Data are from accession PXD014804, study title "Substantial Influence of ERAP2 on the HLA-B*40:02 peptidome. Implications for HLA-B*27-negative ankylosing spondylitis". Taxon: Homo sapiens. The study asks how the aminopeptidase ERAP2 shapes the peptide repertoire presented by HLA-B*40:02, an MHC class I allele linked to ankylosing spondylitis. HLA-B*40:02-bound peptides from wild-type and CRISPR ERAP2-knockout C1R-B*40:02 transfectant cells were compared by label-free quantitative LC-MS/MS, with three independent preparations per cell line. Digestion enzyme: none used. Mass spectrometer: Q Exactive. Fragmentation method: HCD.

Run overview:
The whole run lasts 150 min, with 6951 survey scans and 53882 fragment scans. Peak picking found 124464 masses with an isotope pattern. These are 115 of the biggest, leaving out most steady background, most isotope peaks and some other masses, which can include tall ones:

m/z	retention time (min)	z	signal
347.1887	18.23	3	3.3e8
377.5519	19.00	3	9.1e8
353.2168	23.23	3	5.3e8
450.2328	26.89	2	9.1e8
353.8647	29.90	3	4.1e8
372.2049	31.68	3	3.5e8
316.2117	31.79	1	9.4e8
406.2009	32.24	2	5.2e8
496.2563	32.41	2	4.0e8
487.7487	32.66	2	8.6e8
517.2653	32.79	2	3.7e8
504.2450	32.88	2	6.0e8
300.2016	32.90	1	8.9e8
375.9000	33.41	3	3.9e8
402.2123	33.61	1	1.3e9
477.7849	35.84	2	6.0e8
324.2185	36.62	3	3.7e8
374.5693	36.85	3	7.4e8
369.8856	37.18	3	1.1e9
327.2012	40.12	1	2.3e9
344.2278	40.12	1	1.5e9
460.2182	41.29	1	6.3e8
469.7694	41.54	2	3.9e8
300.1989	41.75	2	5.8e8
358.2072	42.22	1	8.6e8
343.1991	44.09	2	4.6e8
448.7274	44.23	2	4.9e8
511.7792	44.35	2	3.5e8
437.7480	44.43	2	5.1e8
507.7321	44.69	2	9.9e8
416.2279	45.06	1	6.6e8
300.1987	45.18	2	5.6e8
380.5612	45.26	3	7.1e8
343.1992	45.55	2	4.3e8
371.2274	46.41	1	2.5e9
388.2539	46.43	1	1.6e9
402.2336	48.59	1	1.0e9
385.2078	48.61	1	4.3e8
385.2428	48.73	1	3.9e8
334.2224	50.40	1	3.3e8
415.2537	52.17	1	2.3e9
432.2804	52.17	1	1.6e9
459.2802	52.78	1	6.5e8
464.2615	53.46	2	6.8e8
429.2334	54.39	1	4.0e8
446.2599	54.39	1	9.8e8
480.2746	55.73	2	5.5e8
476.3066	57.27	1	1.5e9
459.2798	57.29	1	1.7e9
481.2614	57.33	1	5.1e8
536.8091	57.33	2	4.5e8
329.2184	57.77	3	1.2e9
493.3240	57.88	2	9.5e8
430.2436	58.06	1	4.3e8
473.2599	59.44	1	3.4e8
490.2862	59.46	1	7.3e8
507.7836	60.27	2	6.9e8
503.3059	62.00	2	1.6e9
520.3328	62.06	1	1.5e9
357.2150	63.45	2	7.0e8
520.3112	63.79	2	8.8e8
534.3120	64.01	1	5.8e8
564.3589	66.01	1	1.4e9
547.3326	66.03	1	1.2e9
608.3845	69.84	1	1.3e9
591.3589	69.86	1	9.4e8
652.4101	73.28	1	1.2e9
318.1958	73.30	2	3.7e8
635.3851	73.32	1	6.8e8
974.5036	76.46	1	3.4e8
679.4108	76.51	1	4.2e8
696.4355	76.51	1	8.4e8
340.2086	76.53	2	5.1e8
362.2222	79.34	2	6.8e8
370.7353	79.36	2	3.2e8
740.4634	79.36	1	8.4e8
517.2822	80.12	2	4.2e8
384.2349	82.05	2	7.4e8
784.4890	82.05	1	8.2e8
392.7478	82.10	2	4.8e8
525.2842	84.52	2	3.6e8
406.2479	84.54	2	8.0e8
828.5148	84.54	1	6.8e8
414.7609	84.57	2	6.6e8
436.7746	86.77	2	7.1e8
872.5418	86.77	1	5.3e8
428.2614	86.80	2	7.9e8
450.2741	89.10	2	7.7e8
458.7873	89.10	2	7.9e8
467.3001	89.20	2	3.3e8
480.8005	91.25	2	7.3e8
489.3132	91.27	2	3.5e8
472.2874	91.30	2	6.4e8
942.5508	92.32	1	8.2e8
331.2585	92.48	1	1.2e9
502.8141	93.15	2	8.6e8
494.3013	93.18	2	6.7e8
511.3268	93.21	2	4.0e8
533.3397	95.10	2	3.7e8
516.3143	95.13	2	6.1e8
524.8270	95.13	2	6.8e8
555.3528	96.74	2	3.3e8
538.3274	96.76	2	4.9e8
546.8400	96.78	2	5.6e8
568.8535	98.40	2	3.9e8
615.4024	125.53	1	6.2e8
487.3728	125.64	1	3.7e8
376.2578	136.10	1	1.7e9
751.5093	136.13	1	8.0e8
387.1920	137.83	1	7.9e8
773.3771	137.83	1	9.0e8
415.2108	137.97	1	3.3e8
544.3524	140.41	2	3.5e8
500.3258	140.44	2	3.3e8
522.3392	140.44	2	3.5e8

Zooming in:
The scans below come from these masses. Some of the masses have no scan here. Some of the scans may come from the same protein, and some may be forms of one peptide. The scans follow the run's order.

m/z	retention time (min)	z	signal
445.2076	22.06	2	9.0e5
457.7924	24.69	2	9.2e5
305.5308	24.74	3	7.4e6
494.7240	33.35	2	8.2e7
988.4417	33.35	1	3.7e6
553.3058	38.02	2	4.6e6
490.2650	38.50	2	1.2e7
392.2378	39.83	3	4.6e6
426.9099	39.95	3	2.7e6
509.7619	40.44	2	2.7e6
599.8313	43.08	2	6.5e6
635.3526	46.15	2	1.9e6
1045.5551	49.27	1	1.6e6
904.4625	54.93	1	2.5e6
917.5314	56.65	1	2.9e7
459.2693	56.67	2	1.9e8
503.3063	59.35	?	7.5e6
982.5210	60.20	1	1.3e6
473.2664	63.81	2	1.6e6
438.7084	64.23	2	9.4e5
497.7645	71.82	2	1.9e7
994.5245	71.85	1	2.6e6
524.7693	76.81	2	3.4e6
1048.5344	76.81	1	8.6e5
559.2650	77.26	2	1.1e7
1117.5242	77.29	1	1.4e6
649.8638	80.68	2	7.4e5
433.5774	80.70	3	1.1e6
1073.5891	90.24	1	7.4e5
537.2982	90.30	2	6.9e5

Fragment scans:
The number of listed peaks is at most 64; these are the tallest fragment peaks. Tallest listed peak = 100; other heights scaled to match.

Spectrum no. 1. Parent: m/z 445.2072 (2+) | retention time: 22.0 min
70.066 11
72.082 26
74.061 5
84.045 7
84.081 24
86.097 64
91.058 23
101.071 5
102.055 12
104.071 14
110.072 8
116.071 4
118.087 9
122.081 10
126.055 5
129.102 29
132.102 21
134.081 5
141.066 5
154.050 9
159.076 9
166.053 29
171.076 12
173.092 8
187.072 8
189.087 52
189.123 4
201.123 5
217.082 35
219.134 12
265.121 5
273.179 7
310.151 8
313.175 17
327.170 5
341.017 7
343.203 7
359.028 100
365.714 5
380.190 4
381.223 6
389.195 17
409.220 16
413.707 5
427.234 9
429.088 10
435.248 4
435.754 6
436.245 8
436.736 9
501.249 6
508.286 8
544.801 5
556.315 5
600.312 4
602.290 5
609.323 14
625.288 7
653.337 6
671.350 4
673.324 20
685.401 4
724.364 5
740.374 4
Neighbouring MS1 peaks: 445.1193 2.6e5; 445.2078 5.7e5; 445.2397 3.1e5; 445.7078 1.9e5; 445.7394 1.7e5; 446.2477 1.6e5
Candidates:
#1 SEATHVVM(ox) (prob. 99%)
Protein: DNA-directed DNA/RNA polymerase mu (POLM, Q9NP87)
Peak annotations: 72.08 (V immonium), 74.06 (T immonium), 84.05 (E-18 immonium), 102.06 (E immonium), 110.07 (H immonium), 166.05 (y1), 189.09 (a2), 201.12 (y2-64), 217.08 (b2), 265.12 (y2), 310.15 (internal ATH), 409.22 (internal ATHV), 501.25 (y4), 602.29 (y5), 625.29 (b6), 673.32 (y6), 724.36 (b7)

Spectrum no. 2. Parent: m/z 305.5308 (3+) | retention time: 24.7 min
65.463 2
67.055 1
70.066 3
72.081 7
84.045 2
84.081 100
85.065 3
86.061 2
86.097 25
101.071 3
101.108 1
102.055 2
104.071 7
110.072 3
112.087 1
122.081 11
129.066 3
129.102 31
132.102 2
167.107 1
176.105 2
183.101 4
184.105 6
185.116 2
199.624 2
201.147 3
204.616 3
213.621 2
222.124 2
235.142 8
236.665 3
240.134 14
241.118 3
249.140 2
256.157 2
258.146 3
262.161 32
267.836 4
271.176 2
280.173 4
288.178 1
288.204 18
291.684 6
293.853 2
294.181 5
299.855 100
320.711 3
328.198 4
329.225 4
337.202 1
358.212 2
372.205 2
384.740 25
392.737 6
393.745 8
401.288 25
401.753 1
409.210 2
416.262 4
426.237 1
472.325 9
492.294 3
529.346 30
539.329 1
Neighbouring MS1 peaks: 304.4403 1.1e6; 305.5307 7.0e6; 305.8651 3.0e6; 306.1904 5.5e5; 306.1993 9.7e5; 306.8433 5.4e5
Candidates:
#1 KEKGAIRL (prob. 99%)
Protein: Ran-specific GTPase-activating protein (RANBP1, P43487)
Peak annotations: 84.05 (E-18 immonium), 84.08 (K-17 immonium), 86.10 (L/I immonium), 101.07 (internal GA-28), 101.11 (a1), 102.06 (E immonium), 112.09 (R-17 immonium), 129.07 (internal GA), 132.10 (y1), 201.15 (y3^2+), 213.62 (b4-17^2+), 236.67 (y4^2+), 240.13 (b2-18), 241.12 (b2-17), 249.14 (b5-17^2+), 258.15 (b2), 271.18 (y2-17), 288.20 (y2), 299.86 (p-17^3+), 320.71 (y6-17^2+), 329.23 (y6^2+), 384.74 (y7-18^2+), 393.75 (y7^2+), 401.29 (y3), 426.24 (b4-17), 472.33 (y4), 529.35 (y5)

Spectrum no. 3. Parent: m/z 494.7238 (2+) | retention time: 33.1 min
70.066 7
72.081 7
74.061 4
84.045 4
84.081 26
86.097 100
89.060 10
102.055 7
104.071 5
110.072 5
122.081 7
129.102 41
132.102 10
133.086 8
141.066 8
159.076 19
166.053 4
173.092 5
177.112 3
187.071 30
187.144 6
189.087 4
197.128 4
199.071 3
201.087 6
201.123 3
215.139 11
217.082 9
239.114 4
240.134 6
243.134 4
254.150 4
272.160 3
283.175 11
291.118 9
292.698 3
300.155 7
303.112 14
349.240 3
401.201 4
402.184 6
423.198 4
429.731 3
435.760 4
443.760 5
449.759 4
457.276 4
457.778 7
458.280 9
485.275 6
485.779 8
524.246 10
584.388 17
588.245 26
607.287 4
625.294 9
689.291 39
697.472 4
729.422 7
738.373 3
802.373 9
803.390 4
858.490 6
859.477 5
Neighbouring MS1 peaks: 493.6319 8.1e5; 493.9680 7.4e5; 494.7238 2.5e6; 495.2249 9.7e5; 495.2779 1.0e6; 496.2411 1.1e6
Candidates:
#1 GEITGEVHM(ox) (prob. 99%)
Protein: Filamin-B (FLNB, O75369)
Peak annotations: 72.08 (V immonium), 74.06 (T immonium), 84.05 (E-18 immonium), 86.10 (L/I immonium), 102.06 (E immonium), 110.07 (H immonium), 159.08 (a2), 166.05 (y1), 187.07 (b2), 187.14 (internal IT-28), 197.13 (internal IT-18), 215.14 (internal IT), 239.11 (y2-64), 243.13 (internal EI), 272.16 (a3), 300.16 (b3), 303.11 (y2), 401.20 (b4), 402.18 (y3), 423.20 (internal GEVH), 524.25 (y5-64), 588.25 (y5), 625.29 (y6-64), 689.29 (y6), 738.37 (y7-64), 802.37 (y7)

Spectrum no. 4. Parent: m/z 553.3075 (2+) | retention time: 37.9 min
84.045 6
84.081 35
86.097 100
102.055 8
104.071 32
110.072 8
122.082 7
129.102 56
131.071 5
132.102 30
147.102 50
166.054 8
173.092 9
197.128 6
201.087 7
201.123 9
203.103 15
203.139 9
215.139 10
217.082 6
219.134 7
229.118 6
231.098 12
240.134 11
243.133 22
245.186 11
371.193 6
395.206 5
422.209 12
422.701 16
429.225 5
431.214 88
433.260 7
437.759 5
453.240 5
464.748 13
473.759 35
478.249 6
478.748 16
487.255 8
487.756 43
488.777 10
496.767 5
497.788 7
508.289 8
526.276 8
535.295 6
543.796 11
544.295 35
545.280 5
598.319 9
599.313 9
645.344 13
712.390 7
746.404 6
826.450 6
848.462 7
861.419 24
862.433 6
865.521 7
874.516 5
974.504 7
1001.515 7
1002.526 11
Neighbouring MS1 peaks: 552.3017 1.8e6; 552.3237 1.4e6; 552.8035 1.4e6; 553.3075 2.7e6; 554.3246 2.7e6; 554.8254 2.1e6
Candidates:
#1 KEHLHTDIL (prob. 90%)
Protein: Methyl-CpG-binding domain protein 4 (MBD4, O95243)
Peak annotations: 84.05 (E-18 immonium), 84.08 (K-17 immonium), 86.10 (L/I immonium), 102.06 (E immonium), 110.07 (H immonium), 132.10 (y1), 201.12 (internal DI-28), 217.08 (internal TD), 229.12 (internal DI), 240.13 (b2-18), 245.19 (y2), 395.21 (b3), 422.21 (b7-18^2+), 422.70 (b7-17^2+), 431.21 (b7^2+), 478.75 (b8-18^2+), 487.76 (b8^2+), 508.29 (b4), 544.30 (p-18^2+), 598.32 (y5), 645.34 (b5), 848.46 (y7), 861.42 (b7), 974.50 (b8)

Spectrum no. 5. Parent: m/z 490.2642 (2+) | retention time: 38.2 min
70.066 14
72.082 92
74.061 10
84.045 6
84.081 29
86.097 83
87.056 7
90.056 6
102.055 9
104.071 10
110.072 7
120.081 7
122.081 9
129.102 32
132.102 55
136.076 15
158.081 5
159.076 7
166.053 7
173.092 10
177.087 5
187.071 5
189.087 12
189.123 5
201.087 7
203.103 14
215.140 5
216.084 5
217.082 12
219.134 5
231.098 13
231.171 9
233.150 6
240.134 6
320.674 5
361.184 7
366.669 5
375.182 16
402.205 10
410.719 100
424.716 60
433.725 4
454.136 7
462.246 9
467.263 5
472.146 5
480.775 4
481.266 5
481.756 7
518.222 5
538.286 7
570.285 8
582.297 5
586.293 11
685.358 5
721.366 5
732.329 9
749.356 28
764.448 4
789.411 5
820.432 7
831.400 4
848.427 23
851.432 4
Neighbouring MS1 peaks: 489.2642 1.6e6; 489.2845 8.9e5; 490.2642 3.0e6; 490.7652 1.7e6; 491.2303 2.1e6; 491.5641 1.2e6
Candidates:
#1 KERGDYVL (prob. 99%)
Protein: Filamin-B (FLNB, O75369)
Peak annotations: 72.08 (V immonium), 84.05 (E-18 immonium), 84.08 (K-17 immonium), 86.10 (L/I immonium), 102.06 (E immonium), 132.10 (y1), 136.08 (Y immonium), 231.17 (y2), 240.13 (b2-18), 366.67 (b6-17^2+), 375.18 (b6^2+), 424.72 (b7^2+), 481.76 (p-17^2+), 586.29 (b5), 721.37 (a6), 732.33 (b6-17), 749.36 (b6), 820.43 (a7), 831.40 (b7-17), 848.43 (b7), 851.43 (y7)

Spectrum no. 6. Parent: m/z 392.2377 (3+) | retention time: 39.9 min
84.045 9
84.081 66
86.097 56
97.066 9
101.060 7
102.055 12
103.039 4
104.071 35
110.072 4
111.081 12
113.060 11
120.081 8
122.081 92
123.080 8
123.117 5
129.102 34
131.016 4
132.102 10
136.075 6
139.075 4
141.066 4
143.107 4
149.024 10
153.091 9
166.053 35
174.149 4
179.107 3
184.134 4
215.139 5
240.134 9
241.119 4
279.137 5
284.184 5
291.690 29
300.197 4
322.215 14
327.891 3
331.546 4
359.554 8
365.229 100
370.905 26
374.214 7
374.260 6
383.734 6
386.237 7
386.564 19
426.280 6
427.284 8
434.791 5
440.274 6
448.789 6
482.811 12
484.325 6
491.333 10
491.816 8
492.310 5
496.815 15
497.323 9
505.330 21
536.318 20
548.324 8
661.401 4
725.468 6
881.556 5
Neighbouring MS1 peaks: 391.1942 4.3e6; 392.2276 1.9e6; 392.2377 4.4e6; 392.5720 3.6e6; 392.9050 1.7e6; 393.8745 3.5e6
Candidates:
#1 KEKGAIRLLM(ox) (prob. 99%)
Protein: Ran-specific GTPase-activating protein (RANBP1, P43487)
Peak annotations: 84.05 (E-18 immonium), 84.08 (K-17 immonium), 86.10 (L/I immonium), 102.06 (E immonium), 166.05 (y1), 215.14 (y2-64), 240.13 (b2-18), 241.12 (b2-17), 279.14 (y2), 370.91 (p-64^3+), 383.73 (b7-17^2+), 386.24 (b3), 386.56 (p-17^3+), 440.27 (b8-17^2+), 448.79 (b8^2+), 484.33 (y4-64), 496.82 (b9-17^2+), 505.33 (b9^2+), 548.32 (y4), 661.40 (y5), 725.47 (y7-64)

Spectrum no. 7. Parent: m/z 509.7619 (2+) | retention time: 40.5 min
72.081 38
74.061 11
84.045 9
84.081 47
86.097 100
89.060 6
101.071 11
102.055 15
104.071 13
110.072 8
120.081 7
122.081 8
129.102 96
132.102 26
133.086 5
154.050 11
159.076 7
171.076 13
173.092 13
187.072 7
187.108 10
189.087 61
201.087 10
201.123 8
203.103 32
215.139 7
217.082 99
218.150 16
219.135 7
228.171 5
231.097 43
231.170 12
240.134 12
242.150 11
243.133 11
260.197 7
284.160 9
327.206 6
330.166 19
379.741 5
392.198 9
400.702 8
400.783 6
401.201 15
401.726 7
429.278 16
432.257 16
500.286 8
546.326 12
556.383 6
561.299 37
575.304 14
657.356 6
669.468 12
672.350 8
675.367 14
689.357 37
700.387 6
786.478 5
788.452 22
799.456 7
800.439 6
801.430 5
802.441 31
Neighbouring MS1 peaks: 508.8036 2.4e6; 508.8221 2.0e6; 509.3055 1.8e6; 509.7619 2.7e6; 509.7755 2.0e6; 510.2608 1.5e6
Candidates:
#1 SELQESRGL (prob. 90%)
Protein: Methyl-CpG-binding domain protein 4 (MBD4, O95243)
Peak annotations: 84.05 (E-18 immonium), 86.10 (L/I immonium), 101.07 (Q immonium), 102.06 (E immonium), 132.10 (y1), 189.09 (a2), 217.08 (b2), 330.17 (b3), 401.73 (y7^2+), 432.26 (y4), 561.30 (y5), 689.36 (y6), 802.44 (y7)

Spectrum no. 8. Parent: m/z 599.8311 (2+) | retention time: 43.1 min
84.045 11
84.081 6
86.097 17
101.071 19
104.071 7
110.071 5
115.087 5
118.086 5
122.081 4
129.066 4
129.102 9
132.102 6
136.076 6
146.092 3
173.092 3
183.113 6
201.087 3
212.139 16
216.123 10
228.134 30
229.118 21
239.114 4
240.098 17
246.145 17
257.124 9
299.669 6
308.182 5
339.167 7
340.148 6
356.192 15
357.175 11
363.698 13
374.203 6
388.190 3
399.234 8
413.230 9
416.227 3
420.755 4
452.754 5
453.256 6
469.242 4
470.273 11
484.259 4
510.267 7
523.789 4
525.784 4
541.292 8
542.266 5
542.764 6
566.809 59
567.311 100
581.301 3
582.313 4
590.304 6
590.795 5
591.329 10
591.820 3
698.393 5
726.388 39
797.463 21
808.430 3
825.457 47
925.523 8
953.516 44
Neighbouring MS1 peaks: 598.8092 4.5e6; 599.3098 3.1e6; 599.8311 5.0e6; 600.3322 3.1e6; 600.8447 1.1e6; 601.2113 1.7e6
Candidates:
#1 RELAQQVQQV (prob. 99%)
Protein: Probable ATP-dependent RNA helicase DDX5 (DDX5, P17844) (or a close relative)
Peak annotations: 84.05 (E-18 immonium), 86.10 (L/I immonium), 101.07 (Q immonium), 118.09 (y1), 228.13 (y2-18), 229.12 (y2-17), 246.15 (y2), 299.67 (b5^2+), 356.19 (y3-18), 357.18 (y3-17), 363.70 (b6^2+), 374.20 (y3), 399.23 (b3), 413.23 (b7^2+), 470.27 (b4), 541.29 (b9^2+), 581.30 (b5-17), 698.39 (a6), 726.39 (b6), 797.46 (a7), 808.43 (b7-17), 825.46 (b7), 925.52 (a8), 953.52 (b8)

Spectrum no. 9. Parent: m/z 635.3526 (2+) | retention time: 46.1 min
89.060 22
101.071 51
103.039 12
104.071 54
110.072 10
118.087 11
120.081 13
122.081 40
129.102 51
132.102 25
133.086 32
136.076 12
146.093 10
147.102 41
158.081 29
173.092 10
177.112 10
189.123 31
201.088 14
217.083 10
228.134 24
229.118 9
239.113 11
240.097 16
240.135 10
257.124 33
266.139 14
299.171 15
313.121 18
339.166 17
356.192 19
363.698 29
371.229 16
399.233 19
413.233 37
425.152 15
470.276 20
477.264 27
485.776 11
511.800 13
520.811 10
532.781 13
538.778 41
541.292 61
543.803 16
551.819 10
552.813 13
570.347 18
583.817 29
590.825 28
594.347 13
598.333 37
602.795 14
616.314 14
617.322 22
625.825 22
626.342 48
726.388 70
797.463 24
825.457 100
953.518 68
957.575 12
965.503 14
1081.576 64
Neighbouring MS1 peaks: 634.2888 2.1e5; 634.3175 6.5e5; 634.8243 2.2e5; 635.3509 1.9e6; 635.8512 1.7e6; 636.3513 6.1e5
Against scan 8, the neutral mass is about 71.04 Da heavier. The peaks in common include that scan's b3, b4, b6, b6^2+, b7, b7^2+, b8 and b9^2+. Moved by the same mass: that scan's y1 to 189.12 (y2 here).
Candidates:
#1 RELAQQVQQVA (prob. 99%)
Protein: Probable ATP-dependent RNA helicase DDX5 (DDX5, P17844) (or a close relative)
Peak annotations: 101.07 (Q immonium), 189.12 (y2), 228.13 (internal QV), 257.12 (internal QQ), 299.17 (y3-18), 356.19 (internal QQV), 363.70 (b6^2+), 399.23 (b3), 413.23 (b7^2+), 470.28 (b4), 477.26 (b8^2+), 532.78 (b9-17^2+), 541.29 (b9^2+), 590.83 (b10^2+), 598.33 (b5), 626.34 (p-18^2+), 726.39 (b6), 797.46 (a7), 825.46 (b7), 953.52 (b8), 1081.58 (b9)

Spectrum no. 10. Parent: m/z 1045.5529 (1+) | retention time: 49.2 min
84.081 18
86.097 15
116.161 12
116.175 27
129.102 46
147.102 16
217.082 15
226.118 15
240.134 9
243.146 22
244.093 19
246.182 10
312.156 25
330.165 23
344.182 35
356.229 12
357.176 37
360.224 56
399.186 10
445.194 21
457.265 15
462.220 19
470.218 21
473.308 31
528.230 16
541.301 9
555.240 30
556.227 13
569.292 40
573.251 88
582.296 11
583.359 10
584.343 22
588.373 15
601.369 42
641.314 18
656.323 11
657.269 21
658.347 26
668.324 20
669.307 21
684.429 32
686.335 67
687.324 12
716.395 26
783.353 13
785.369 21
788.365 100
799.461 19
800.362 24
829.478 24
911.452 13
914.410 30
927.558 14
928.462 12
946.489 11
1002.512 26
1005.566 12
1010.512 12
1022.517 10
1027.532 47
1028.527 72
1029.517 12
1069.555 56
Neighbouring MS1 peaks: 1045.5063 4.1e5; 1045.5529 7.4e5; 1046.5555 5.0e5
Candidates:
#1 SEIDQINKV (prob. 99%)
Protein: Cyclin-dependent kinase 11A (CDK11A, Q9UQ88) (or a close relative)
Peak annotations: 84.08 (K-17 immonium), 86.10 (L/I immonium), 217.08 (b2), 243.15 (internal NK), 244.09 (internal DQ), 246.18 (y2), 330.17 (b3), 356.23 (internal INK), 357.18 (internal IDQ), 360.22 (y3), 445.19 (b4), 473.31 (y4), 555.24 (b5-18), 556.23 (b5-17), 573.25 (b5), 584.34 (y5-17), 601.37 (y5), 668.32 (b6-18), 669.31 (b6-17), 686.34 (b6), 716.40 (y6), 783.35 (b7-17), 829.48 (y7), 911.45 (b8-17), 1027.53 (p-18), 1028.53 (p-17)
Likely also present: KEPDVSEEL (1+, m/z 1045.50): 569.29 (b5), 656.32 (b6), 785.37 (b7), 788.37 (y7), 914.41 (b8)

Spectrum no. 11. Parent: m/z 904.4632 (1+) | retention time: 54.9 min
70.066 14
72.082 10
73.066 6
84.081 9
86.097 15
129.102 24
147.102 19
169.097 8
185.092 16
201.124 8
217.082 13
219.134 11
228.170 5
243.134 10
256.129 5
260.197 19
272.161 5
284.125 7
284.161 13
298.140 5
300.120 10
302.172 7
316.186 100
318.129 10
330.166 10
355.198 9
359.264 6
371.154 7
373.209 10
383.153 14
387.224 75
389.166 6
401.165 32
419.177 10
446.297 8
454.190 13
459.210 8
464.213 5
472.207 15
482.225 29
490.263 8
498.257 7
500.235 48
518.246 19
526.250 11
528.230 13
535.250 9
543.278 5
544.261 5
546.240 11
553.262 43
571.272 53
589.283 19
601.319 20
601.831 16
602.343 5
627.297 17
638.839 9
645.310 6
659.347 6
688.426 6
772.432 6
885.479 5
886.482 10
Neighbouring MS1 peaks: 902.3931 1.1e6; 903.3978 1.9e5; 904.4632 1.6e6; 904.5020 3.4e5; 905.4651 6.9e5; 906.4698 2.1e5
Candidates:
#1 SETTVAPSL (prob. 99%)
Protein: Rotatin (RTTN, Q86VV8)
Peak annotations: 70.07 (P immonium), 72.08 (V immonium), 86.10 (L/I immonium), 169.10 (internal AP), 185.09 (internal PS), 201.12 (y2-18), 217.08 (b2), 219.13 (y2), 256.13 (internal APS), 272.16 (internal TVA), 284.16 (internal TTV-18), 302.17 (internal TTV), 316.19 (y3), 318.13 (b3), 355.20 (internal VAPS), 373.21 (internal TTVA), 387.22 (y4), 401.17 (b4-18), 419.18 (b4), 500.24 (b5-18), 518.25 (b5), 571.27 (b6-18), 589.28 (b6)

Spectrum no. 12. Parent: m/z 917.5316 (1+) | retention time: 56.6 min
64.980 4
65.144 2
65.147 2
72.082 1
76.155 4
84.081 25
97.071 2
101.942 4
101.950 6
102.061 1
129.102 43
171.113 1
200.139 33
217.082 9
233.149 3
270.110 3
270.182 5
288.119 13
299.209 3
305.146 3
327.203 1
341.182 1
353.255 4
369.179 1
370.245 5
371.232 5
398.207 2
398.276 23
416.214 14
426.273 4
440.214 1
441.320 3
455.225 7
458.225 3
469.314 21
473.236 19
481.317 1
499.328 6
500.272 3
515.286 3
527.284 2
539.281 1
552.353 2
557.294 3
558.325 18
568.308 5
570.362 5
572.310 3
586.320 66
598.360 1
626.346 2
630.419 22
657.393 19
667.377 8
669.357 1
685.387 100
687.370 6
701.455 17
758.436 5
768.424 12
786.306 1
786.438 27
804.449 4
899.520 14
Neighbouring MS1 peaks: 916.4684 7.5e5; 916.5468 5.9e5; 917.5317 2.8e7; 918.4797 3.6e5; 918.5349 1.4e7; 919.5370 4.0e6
Candidates:
#1 SEAKGLVTL (prob. 99%)
Protein: Asparagine synthetase [glutamine-hydrolyzing] (ASNS, P08243)
Peak annotations: 72.08 (V immonium), 84.08 (K-17 immonium), 171.11 (internal GL), 200.14 (internal AK), 217.08 (b2), 233.15 (y2), 270.18 (internal GLV), 288.12 (b3), 299.21 (internal KGL), 370.25 (internal AKGL), 371.23 (internal GLVT), 398.21 (b4-18), 398.28 (internal KGLV), 416.21 (b4), 455.23 (b5-18), 473.24 (b5), 558.33 (a6), 568.31 (b6-18), 586.32 (b6), 630.42 (y6), 657.39 (a7), 667.38 (b7-18), 685.39 (b7), 701.46 (y7), 758.44 (a8), 768.42 (b8-18), 786.44 (b8), 899.52 (p-18)

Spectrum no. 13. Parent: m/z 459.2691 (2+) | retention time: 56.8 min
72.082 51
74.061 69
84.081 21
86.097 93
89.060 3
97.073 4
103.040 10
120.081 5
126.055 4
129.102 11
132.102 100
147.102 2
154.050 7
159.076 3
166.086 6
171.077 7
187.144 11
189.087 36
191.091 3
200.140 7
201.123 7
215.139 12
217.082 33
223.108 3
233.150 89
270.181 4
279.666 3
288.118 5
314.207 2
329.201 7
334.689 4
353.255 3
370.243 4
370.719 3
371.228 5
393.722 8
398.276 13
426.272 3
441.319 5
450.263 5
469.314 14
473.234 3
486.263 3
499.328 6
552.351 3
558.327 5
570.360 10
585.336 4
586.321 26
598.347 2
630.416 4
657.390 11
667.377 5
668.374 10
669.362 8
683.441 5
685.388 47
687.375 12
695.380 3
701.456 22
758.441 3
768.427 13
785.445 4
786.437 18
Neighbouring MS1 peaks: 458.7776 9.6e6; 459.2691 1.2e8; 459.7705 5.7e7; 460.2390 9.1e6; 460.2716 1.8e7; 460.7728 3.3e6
The same neutral mass as scan 12, at another charge and at about the same time. Recurring here: that scan's b3, b5, b6, b7, b8, y2, y6 and y7.
Candidates:
#1 SEAKGLVTL (prob. 99%)
Protein: Asparagine synthetase [glutamine-hydrolyzing] (ASNS, P08243)
Peak annotations: 72.08 (V immonium), 74.06 (T immonium), 84.08 (K-17 immonium), 86.10 (L/I immonium), 132.10 (y1), 189.09 (a2), 200.14 (internal AK), 201.12 (internal VT), 215.14 (y2-18), 217.08 (b2), 233.15 (y2), 270.18 (internal GLV), 288.12 (b3), 314.21 (y3-18), 370.24 (internal AKGL), 371.23 (internal GLVT), 393.72 (b8^2+), 398.28 (internal KGLV), 450.26 (p-18^2+), 473.23 (b5), 558.33 (a6), 586.32 (b6), 630.42 (y6), 657.39 (a7), 667.38 (b7-18), 683.44 (y7-18), 685.39 (b7), 701.46 (y7), 758.44 (a8), 768.43 (b8-18), 786.44 (b8)

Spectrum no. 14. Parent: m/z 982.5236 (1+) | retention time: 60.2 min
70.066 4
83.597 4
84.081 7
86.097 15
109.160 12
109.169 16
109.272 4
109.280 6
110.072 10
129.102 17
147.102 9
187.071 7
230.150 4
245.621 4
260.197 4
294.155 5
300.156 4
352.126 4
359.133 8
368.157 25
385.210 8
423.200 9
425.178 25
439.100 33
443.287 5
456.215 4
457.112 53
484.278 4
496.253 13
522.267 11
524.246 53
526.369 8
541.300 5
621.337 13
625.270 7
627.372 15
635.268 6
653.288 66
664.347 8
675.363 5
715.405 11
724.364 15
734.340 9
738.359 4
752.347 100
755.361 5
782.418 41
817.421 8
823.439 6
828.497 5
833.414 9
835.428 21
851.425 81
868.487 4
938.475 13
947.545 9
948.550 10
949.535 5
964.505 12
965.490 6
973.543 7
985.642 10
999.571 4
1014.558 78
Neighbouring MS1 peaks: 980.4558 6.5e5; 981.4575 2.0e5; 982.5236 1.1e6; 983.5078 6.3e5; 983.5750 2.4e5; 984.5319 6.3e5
Candidates:
#1 TEHGVEVVL (prob. 99%)
Protein: SH2 domain-containing protein 3C (SH2D3C, Q8N5H7)
Peak annotations: 86.10 (L/I immonium), 110.07 (H immonium), 294.16 (internal HGV), 368.16 (b3), 385.21 (internal GVEV), 423.20 (internal EHGV), 425.18 (b4), 496.25 (a5), 524.25 (b5), 653.29 (b6), 734.34 (b7-18), 833.41 (b8-18), 851.43 (b8), 964.51 (p-18), 965.49 (p-17)

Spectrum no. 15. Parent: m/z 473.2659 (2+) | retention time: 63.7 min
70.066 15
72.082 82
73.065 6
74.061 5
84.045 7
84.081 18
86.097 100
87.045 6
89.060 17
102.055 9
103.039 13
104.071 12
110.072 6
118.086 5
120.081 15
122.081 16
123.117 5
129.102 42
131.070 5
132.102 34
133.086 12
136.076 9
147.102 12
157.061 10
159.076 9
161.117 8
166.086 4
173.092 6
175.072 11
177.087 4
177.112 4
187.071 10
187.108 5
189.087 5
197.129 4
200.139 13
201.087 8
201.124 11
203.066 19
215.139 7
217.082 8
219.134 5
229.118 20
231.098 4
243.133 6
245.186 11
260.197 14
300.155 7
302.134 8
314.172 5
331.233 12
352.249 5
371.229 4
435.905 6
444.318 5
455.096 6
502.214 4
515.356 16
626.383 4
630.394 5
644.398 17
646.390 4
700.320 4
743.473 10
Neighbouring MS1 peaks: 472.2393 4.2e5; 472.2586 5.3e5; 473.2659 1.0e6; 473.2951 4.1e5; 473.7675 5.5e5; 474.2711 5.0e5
Candidates:
#1 SDVEAIAKL (prob. 99%)
Protein: Cytochrome b-245 chaperone 1 (CYBC1, Q9BQA9)
Peak annotations: 72.08 (V immonium), 84.05 (E-18 immonium), 84.08 (K-17 immonium), 86.10 (L/I immonium), 102.06 (E immonium), 132.10 (y1), 173.09 (internal EA-28), 175.07 (a2), 200.14 (internal AK), 201.09 (internal EA), 201.12 (internal VE-28), 203.07 (b2), 229.12 (internal VE), 260.20 (y2), 300.16 (internal VEA), 302.13 (b3), 314.17 (internal EAI), 331.23 (y3), 444.32 (y4), 502.21 (b5), 515.36 (y5), 626.38 (y6-18), 644.40 (y6), 743.47 (y7)

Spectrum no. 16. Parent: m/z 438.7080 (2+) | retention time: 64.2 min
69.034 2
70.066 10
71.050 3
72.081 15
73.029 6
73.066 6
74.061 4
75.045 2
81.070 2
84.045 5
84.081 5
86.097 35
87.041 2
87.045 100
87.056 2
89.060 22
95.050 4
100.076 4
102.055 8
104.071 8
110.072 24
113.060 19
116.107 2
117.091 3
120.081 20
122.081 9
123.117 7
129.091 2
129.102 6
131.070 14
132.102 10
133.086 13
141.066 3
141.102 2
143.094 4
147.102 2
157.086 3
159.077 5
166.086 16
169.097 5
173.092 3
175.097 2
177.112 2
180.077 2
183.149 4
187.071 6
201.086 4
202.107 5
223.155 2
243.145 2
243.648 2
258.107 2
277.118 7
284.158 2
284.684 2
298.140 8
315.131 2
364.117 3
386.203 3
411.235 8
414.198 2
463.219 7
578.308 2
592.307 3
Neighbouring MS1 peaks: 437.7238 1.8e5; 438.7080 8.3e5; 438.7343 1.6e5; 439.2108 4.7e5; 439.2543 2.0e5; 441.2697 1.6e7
Candidates:
#1 GEAGVPAEF (prob. 98%)
Protein: Filamin-B (FLNB, O75369)
Peak annotations: 70.07 (P immonium), 72.08 (V immonium), 84.05 (E-18 immonium), 102.06 (E immonium), 120.08 (F immonium), 159.08 (a2), 166.09 (y1), 187.07 (b2), 258.11 (b3), 277.12 (y2-18), 315.13 (b4), 386.20 (a5), 414.20 (b5), 463.22 (y4)

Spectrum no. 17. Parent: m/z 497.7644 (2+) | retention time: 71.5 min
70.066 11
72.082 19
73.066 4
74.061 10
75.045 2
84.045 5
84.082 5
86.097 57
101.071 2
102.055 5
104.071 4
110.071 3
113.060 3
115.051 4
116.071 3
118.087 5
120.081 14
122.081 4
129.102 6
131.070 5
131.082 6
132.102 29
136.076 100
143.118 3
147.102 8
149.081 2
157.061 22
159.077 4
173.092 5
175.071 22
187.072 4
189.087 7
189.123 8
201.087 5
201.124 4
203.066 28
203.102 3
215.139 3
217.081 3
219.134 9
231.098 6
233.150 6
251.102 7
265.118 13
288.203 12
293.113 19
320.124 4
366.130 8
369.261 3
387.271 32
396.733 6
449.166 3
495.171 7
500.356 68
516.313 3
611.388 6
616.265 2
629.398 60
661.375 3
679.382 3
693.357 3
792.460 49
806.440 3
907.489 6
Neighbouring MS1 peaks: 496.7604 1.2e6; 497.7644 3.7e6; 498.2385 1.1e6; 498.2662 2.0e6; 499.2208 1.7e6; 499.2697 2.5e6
Candidates:
#1 SDYEIVRL (prob. 99%)
Protein: Ras-related protein Rab-7L1 (RAB29, O14966)
Peak annotations: 72.08 (V immonium), 84.05 (E-18 immonium), 86.10 (L/I immonium), 102.06 (E immonium), 132.10 (y1), 136.08 (Y immonium), 175.07 (a2), 203.07 (b2), 265.12 (internal YE-28), 288.20 (y2), 293.11 (internal YE), 366.13 (b3), 369.26 (y3-18), 387.27 (y3), 396.73 (y6^2+), 495.17 (b4), 500.36 (y4), 611.39 (y5-18), 629.40 (y5), 792.46 (y6), 907.49 (y7)

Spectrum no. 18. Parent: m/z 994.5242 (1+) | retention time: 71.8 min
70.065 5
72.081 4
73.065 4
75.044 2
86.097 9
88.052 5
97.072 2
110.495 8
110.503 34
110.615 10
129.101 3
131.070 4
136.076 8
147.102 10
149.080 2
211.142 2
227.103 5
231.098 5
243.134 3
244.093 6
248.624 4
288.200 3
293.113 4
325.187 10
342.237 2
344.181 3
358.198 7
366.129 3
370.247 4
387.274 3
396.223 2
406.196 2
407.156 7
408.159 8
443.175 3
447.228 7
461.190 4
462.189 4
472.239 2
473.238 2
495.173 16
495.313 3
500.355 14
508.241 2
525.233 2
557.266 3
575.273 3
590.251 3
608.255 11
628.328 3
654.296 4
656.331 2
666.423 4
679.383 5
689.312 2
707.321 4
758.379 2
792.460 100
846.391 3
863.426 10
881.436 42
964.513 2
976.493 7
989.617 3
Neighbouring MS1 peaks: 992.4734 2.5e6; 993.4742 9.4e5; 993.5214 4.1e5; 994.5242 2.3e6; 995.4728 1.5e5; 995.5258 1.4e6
Same neutral mass as scan 17, in a different charge state and at about the same time. Shared peaks include that scan's b3, b4, y2, y3, y4 and y6.
Candidates:
#1 SDYEIVRL (prob. 99%)
Protein: Ras-related protein Rab-7L1 (RAB29, O14966)
Peak annotations: 72.08 (V immonium), 86.10 (L/I immonium), 136.08 (Y immonium), 243.13 (internal EI), 288.20 (y2), 293.11 (internal YE), 366.13 (b3), 387.27 (y3), 406.20 (internal YEI), 495.17 (b4), 500.36 (y4), 590.25 (b5-18), 608.26 (b5), 689.31 (b6-18), 707.32 (b6), 792.46 (y6), 846.39 (b7-17), 863.43 (b7)

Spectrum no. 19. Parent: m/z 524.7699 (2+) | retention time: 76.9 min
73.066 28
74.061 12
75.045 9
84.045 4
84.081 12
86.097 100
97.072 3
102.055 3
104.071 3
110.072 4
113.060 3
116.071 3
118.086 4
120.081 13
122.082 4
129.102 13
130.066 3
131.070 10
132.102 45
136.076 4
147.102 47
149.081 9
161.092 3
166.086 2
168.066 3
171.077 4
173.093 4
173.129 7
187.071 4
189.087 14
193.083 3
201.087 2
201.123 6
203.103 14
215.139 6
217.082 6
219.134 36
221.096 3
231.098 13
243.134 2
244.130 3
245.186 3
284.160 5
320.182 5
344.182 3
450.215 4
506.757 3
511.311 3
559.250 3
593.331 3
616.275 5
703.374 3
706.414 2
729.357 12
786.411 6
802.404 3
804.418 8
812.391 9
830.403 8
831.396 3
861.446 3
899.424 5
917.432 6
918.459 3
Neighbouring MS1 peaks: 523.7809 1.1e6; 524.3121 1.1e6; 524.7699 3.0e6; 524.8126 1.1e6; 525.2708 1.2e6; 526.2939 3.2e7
Candidates:
#1 KDWEGLTSL (prob. 99%)
Protein: Putative STAG3-like protein 1 (STAG3L1, P0CL83) (or a close relative)
Peak annotations: 74.06 (T immonium), 84.05 (E-18 immonium), 84.08 (K-17 immonium), 86.10 (L/I immonium), 102.06 (E immonium), 132.10 (y1), 161.09 (internal TS-28), 171.08 (internal TS-18), 187.07 (internal EG), 189.09 (internal TS), 201.12 (y2-18), 215.14 (internal LT), 219.13 (y2), 244.13 (b2), 320.18 (y3), 450.22 (b8-18^2+), 559.25 (b4), 616.28 (b5), 729.36 (b6), 802.40 (a7), 812.39 (b7-18), 830.40 (b7), 899.42 (b8-18), 917.43 (b8)

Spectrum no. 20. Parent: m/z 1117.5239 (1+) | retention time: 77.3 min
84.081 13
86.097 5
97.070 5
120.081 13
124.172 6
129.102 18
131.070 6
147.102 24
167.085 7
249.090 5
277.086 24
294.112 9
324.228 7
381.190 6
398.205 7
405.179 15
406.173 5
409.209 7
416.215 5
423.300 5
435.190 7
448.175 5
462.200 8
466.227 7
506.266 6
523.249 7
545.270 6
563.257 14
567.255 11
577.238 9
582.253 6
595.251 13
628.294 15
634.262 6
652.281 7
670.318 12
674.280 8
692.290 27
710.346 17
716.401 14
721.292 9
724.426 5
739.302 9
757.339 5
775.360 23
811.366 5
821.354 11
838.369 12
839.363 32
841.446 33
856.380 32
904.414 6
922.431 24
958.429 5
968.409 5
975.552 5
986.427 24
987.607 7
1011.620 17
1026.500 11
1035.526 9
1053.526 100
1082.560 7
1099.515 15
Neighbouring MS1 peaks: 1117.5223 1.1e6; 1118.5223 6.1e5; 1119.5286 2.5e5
Candidates:
#1 M(ox)EKGTEFFL (prob. 99%)
Protein: Nucleus accumbens-associated protein 1 (NACC1, Q96RE7)
Peak annotations: 84.08 (K-17 immonium), 86.10 (L/I immonium), 120.08 (F immonium), 249.09 (a2), 277.09 (b2), 398.21 (b4-64), 405.18 (b3), 416.22 (internal EKGT), 435.19 (internal GTEF), 462.20 (b4), 563.26 (b5), 628.29 (b6-64), 674.28 (b6-18), 692.29 (b6), 775.36 (b7-64), 811.37 (a7), 821.35 (b7-18), 839.36 (b7), 841.45 (y7), 922.43 (b8-64), 958.43 (a8), 968.41 (b8-18), 986.43 (b8), 1053.53 (p-64), 1099.52 (p-18)

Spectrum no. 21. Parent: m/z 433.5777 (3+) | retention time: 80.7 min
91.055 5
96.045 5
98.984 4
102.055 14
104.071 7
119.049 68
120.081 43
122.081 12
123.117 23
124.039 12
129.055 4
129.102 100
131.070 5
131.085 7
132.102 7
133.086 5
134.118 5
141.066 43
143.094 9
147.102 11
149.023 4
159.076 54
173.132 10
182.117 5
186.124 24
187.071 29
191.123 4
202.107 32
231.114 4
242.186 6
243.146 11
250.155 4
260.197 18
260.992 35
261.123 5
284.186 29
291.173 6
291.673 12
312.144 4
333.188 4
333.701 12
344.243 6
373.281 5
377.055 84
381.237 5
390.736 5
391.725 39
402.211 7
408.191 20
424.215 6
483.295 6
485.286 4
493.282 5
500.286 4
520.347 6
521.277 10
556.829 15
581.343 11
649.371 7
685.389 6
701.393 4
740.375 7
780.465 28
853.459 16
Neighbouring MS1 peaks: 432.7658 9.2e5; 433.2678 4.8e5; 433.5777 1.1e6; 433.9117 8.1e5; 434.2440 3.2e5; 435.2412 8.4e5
Candidates:
#1 GEFGKPYFIKL (prob. 99%)
Protein: Uracil-DNA glycosylase (UNG, P13051)
Peak annotations: 102.06 (E immonium), 120.08 (F immonium), 132.10 (y1), 159.08 (a2), 187.07 (b2), 242.19 (y2-18), 260.20 (y2), 373.28 (y3), 390.74 (y6^2+), 408.19 (internal PYF), 483.30 (y8^2+), 520.35 (y4), 521.28 (internal PYFI), 556.83 (y9^2+), 649.37 (internal PYFIK), 780.47 (y6)

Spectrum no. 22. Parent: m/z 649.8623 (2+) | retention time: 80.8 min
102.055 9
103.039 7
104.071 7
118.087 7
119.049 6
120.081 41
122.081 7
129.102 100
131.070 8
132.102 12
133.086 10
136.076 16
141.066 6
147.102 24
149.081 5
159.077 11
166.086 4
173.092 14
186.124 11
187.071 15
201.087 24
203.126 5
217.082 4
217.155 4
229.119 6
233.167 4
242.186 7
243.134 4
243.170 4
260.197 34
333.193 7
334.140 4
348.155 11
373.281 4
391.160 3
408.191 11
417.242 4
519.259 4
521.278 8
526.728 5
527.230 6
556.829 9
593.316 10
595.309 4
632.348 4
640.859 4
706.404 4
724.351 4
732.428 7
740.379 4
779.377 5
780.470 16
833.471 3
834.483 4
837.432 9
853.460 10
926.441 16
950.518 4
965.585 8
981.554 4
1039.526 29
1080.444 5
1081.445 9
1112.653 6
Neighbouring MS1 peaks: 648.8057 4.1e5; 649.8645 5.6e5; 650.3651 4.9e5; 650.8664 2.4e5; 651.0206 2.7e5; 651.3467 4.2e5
The same neutral mass as scan 21, at another charge and at about the same time. The peaks in common include that scan's b2, y1, y2, y3, y6 and y9^2+.
Candidates:
#1 GEFGKPYFIKL (prob. 99%)
Protein: Uracil-DNA glycosylase (UNG, P13051)
Peak annotations: 102.06 (E immonium), 120.08 (F immonium), 132.10 (y1), 136.08 (Y immonium), 159.08 (a2), 187.07 (b2), 242.19 (y2-18), 243.17 (y2-17), 260.20 (y2), 333.19 (internal FGK), 334.14 (b3), 373.28 (y3), 391.16 (b4), 408.19 (internal PYF), 519.26 (b5), 521.28 (internal PYFI), 556.83 (y9^2+), 640.86 (p-18^2+), 779.38 (b7), 780.47 (y6), 926.44 (b8), 965.59 (y8), 1039.53 (b9), 1112.65 (y9)

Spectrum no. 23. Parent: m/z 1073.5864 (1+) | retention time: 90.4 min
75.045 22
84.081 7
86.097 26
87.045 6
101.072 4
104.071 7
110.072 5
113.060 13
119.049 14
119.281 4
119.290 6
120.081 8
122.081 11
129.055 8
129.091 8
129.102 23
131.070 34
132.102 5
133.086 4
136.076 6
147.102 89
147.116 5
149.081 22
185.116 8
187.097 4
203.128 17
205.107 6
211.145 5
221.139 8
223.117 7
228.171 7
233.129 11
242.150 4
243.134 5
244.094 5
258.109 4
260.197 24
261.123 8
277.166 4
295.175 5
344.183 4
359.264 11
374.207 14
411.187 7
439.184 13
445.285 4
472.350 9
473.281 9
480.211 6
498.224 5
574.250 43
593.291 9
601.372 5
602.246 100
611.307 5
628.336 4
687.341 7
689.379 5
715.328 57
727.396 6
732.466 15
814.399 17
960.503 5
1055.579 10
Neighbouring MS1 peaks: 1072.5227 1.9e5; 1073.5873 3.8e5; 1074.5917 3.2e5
Candidates:
#1 (pyro)-QETPYLVKL (prob. 98%)
Protein: Segment polarity protein dishevelled homolog DVL-3 (DVL3, Q92997)
Peak annotations: 84.08 (K-17 immonium), 86.10 (L/I immonium), 101.07 (Q immonium), 132.10 (y1), 136.08 (Y immonium), 260.20 (y2), 359.26 (y3), 374.21 (internal PYL), 411.19 (a4), 439.18 (b4), 472.35 (y4), 574.25 (a5), 601.37 (internal PYLVK), 602.25 (b5), 715.33 (b6), 732.47 (y6), 814.40 (b7), 1055.58 (p-18)

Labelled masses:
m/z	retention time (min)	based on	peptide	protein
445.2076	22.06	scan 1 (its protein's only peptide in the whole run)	SEATHVVM(ox)	POLM (rests on one peptide)
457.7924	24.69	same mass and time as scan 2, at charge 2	KEKGAIRL	RANBP1
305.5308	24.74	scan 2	KEKGAIRL	RANBP1
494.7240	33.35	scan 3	GEITGEVHM(ox)	FLNB
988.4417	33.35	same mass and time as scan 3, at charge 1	GEITGEVHM(ox)	FLNB
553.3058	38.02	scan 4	KEHLHTDIL	MBD4
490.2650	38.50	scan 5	KERGDYVL	FLNB
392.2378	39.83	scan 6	KEKGAIRLLM(ox)	RANBP1
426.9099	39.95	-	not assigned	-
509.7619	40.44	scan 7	SELQESRGL	MBD4
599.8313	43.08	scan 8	RELAQQVQQV	DDX5 (or a close relative)
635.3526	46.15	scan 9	RELAQQVQQVA	DDX5 (or a close relative)
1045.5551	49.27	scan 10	SEIDQINKV	CDK11A (or a close relative)
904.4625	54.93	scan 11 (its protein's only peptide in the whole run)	SETTVAPSL	RTTN (rests on one peptide)
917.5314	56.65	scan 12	SEAKGLVTL	ASNS
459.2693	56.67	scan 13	SEAKGLVTL	ASNS
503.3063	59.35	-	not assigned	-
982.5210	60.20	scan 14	TEHGVEVVL	SH2D3C
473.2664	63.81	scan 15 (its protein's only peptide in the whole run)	SDVEAIAKL	CYBC1 (rests on one peptide)
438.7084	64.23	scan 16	GEAGVPAEF	FLNB
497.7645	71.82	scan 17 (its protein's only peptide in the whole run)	SDYEIVRL	RAB29 (rests on one peptide)
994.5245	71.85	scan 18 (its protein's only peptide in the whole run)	SDYEIVRL	RAB29 (rests on one peptide)
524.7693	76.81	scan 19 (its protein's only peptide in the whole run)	KDWEGLTSL	STAG3L1 (or a close relative) (rests on one peptide)
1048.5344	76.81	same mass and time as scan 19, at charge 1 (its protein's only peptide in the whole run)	KDWEGLTSL	STAG3L1 (or a close relative) (rests on one peptide)
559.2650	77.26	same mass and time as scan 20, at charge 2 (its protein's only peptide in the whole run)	M(ox)EKGTEFFL	NACC1 (rests on one peptide)
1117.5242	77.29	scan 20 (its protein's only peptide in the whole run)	M(ox)EKGTEFFL	NACC1 (rests on one peptide)
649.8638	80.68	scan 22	GEFGKPYFIKL	UNG
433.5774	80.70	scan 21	GEFGKPYFIKL	UNG
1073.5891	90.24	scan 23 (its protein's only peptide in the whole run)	(pyro)-QETPYLVKL	DVL3 (rests on one peptide)
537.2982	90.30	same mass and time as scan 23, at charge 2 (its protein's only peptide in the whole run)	(pyro)-QETPYLVKL	DVL3 (rests on one peptide)

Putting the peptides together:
- Scans 2 and 6: 2 peptides of Ran-specific GTPase-activating protein (RANBP1, P43487). These scans cover residues 81-90 of its 201 residues.
- Scans 3, 5 and 16: 3 peptides of Filamin-B (FLNB, O75369). These scans cover residues 1758-1766, 2206-2214 and 2576-2583 of its 2602 residues.
- Scans 4 and 7: 2 peptides of Methyl-CpG-binding domain protein 4 (MBD4, O95243). These scans cover residues 196-204 and 368-376 of its 580 residues.
- Scans 8 and 9: 2 peptides of Probable ATP-dependent RNA helicase DDX5 (DDX5, P17844). These scans cover residues 177-187 of its 614 residues. Each could also come from a close relative.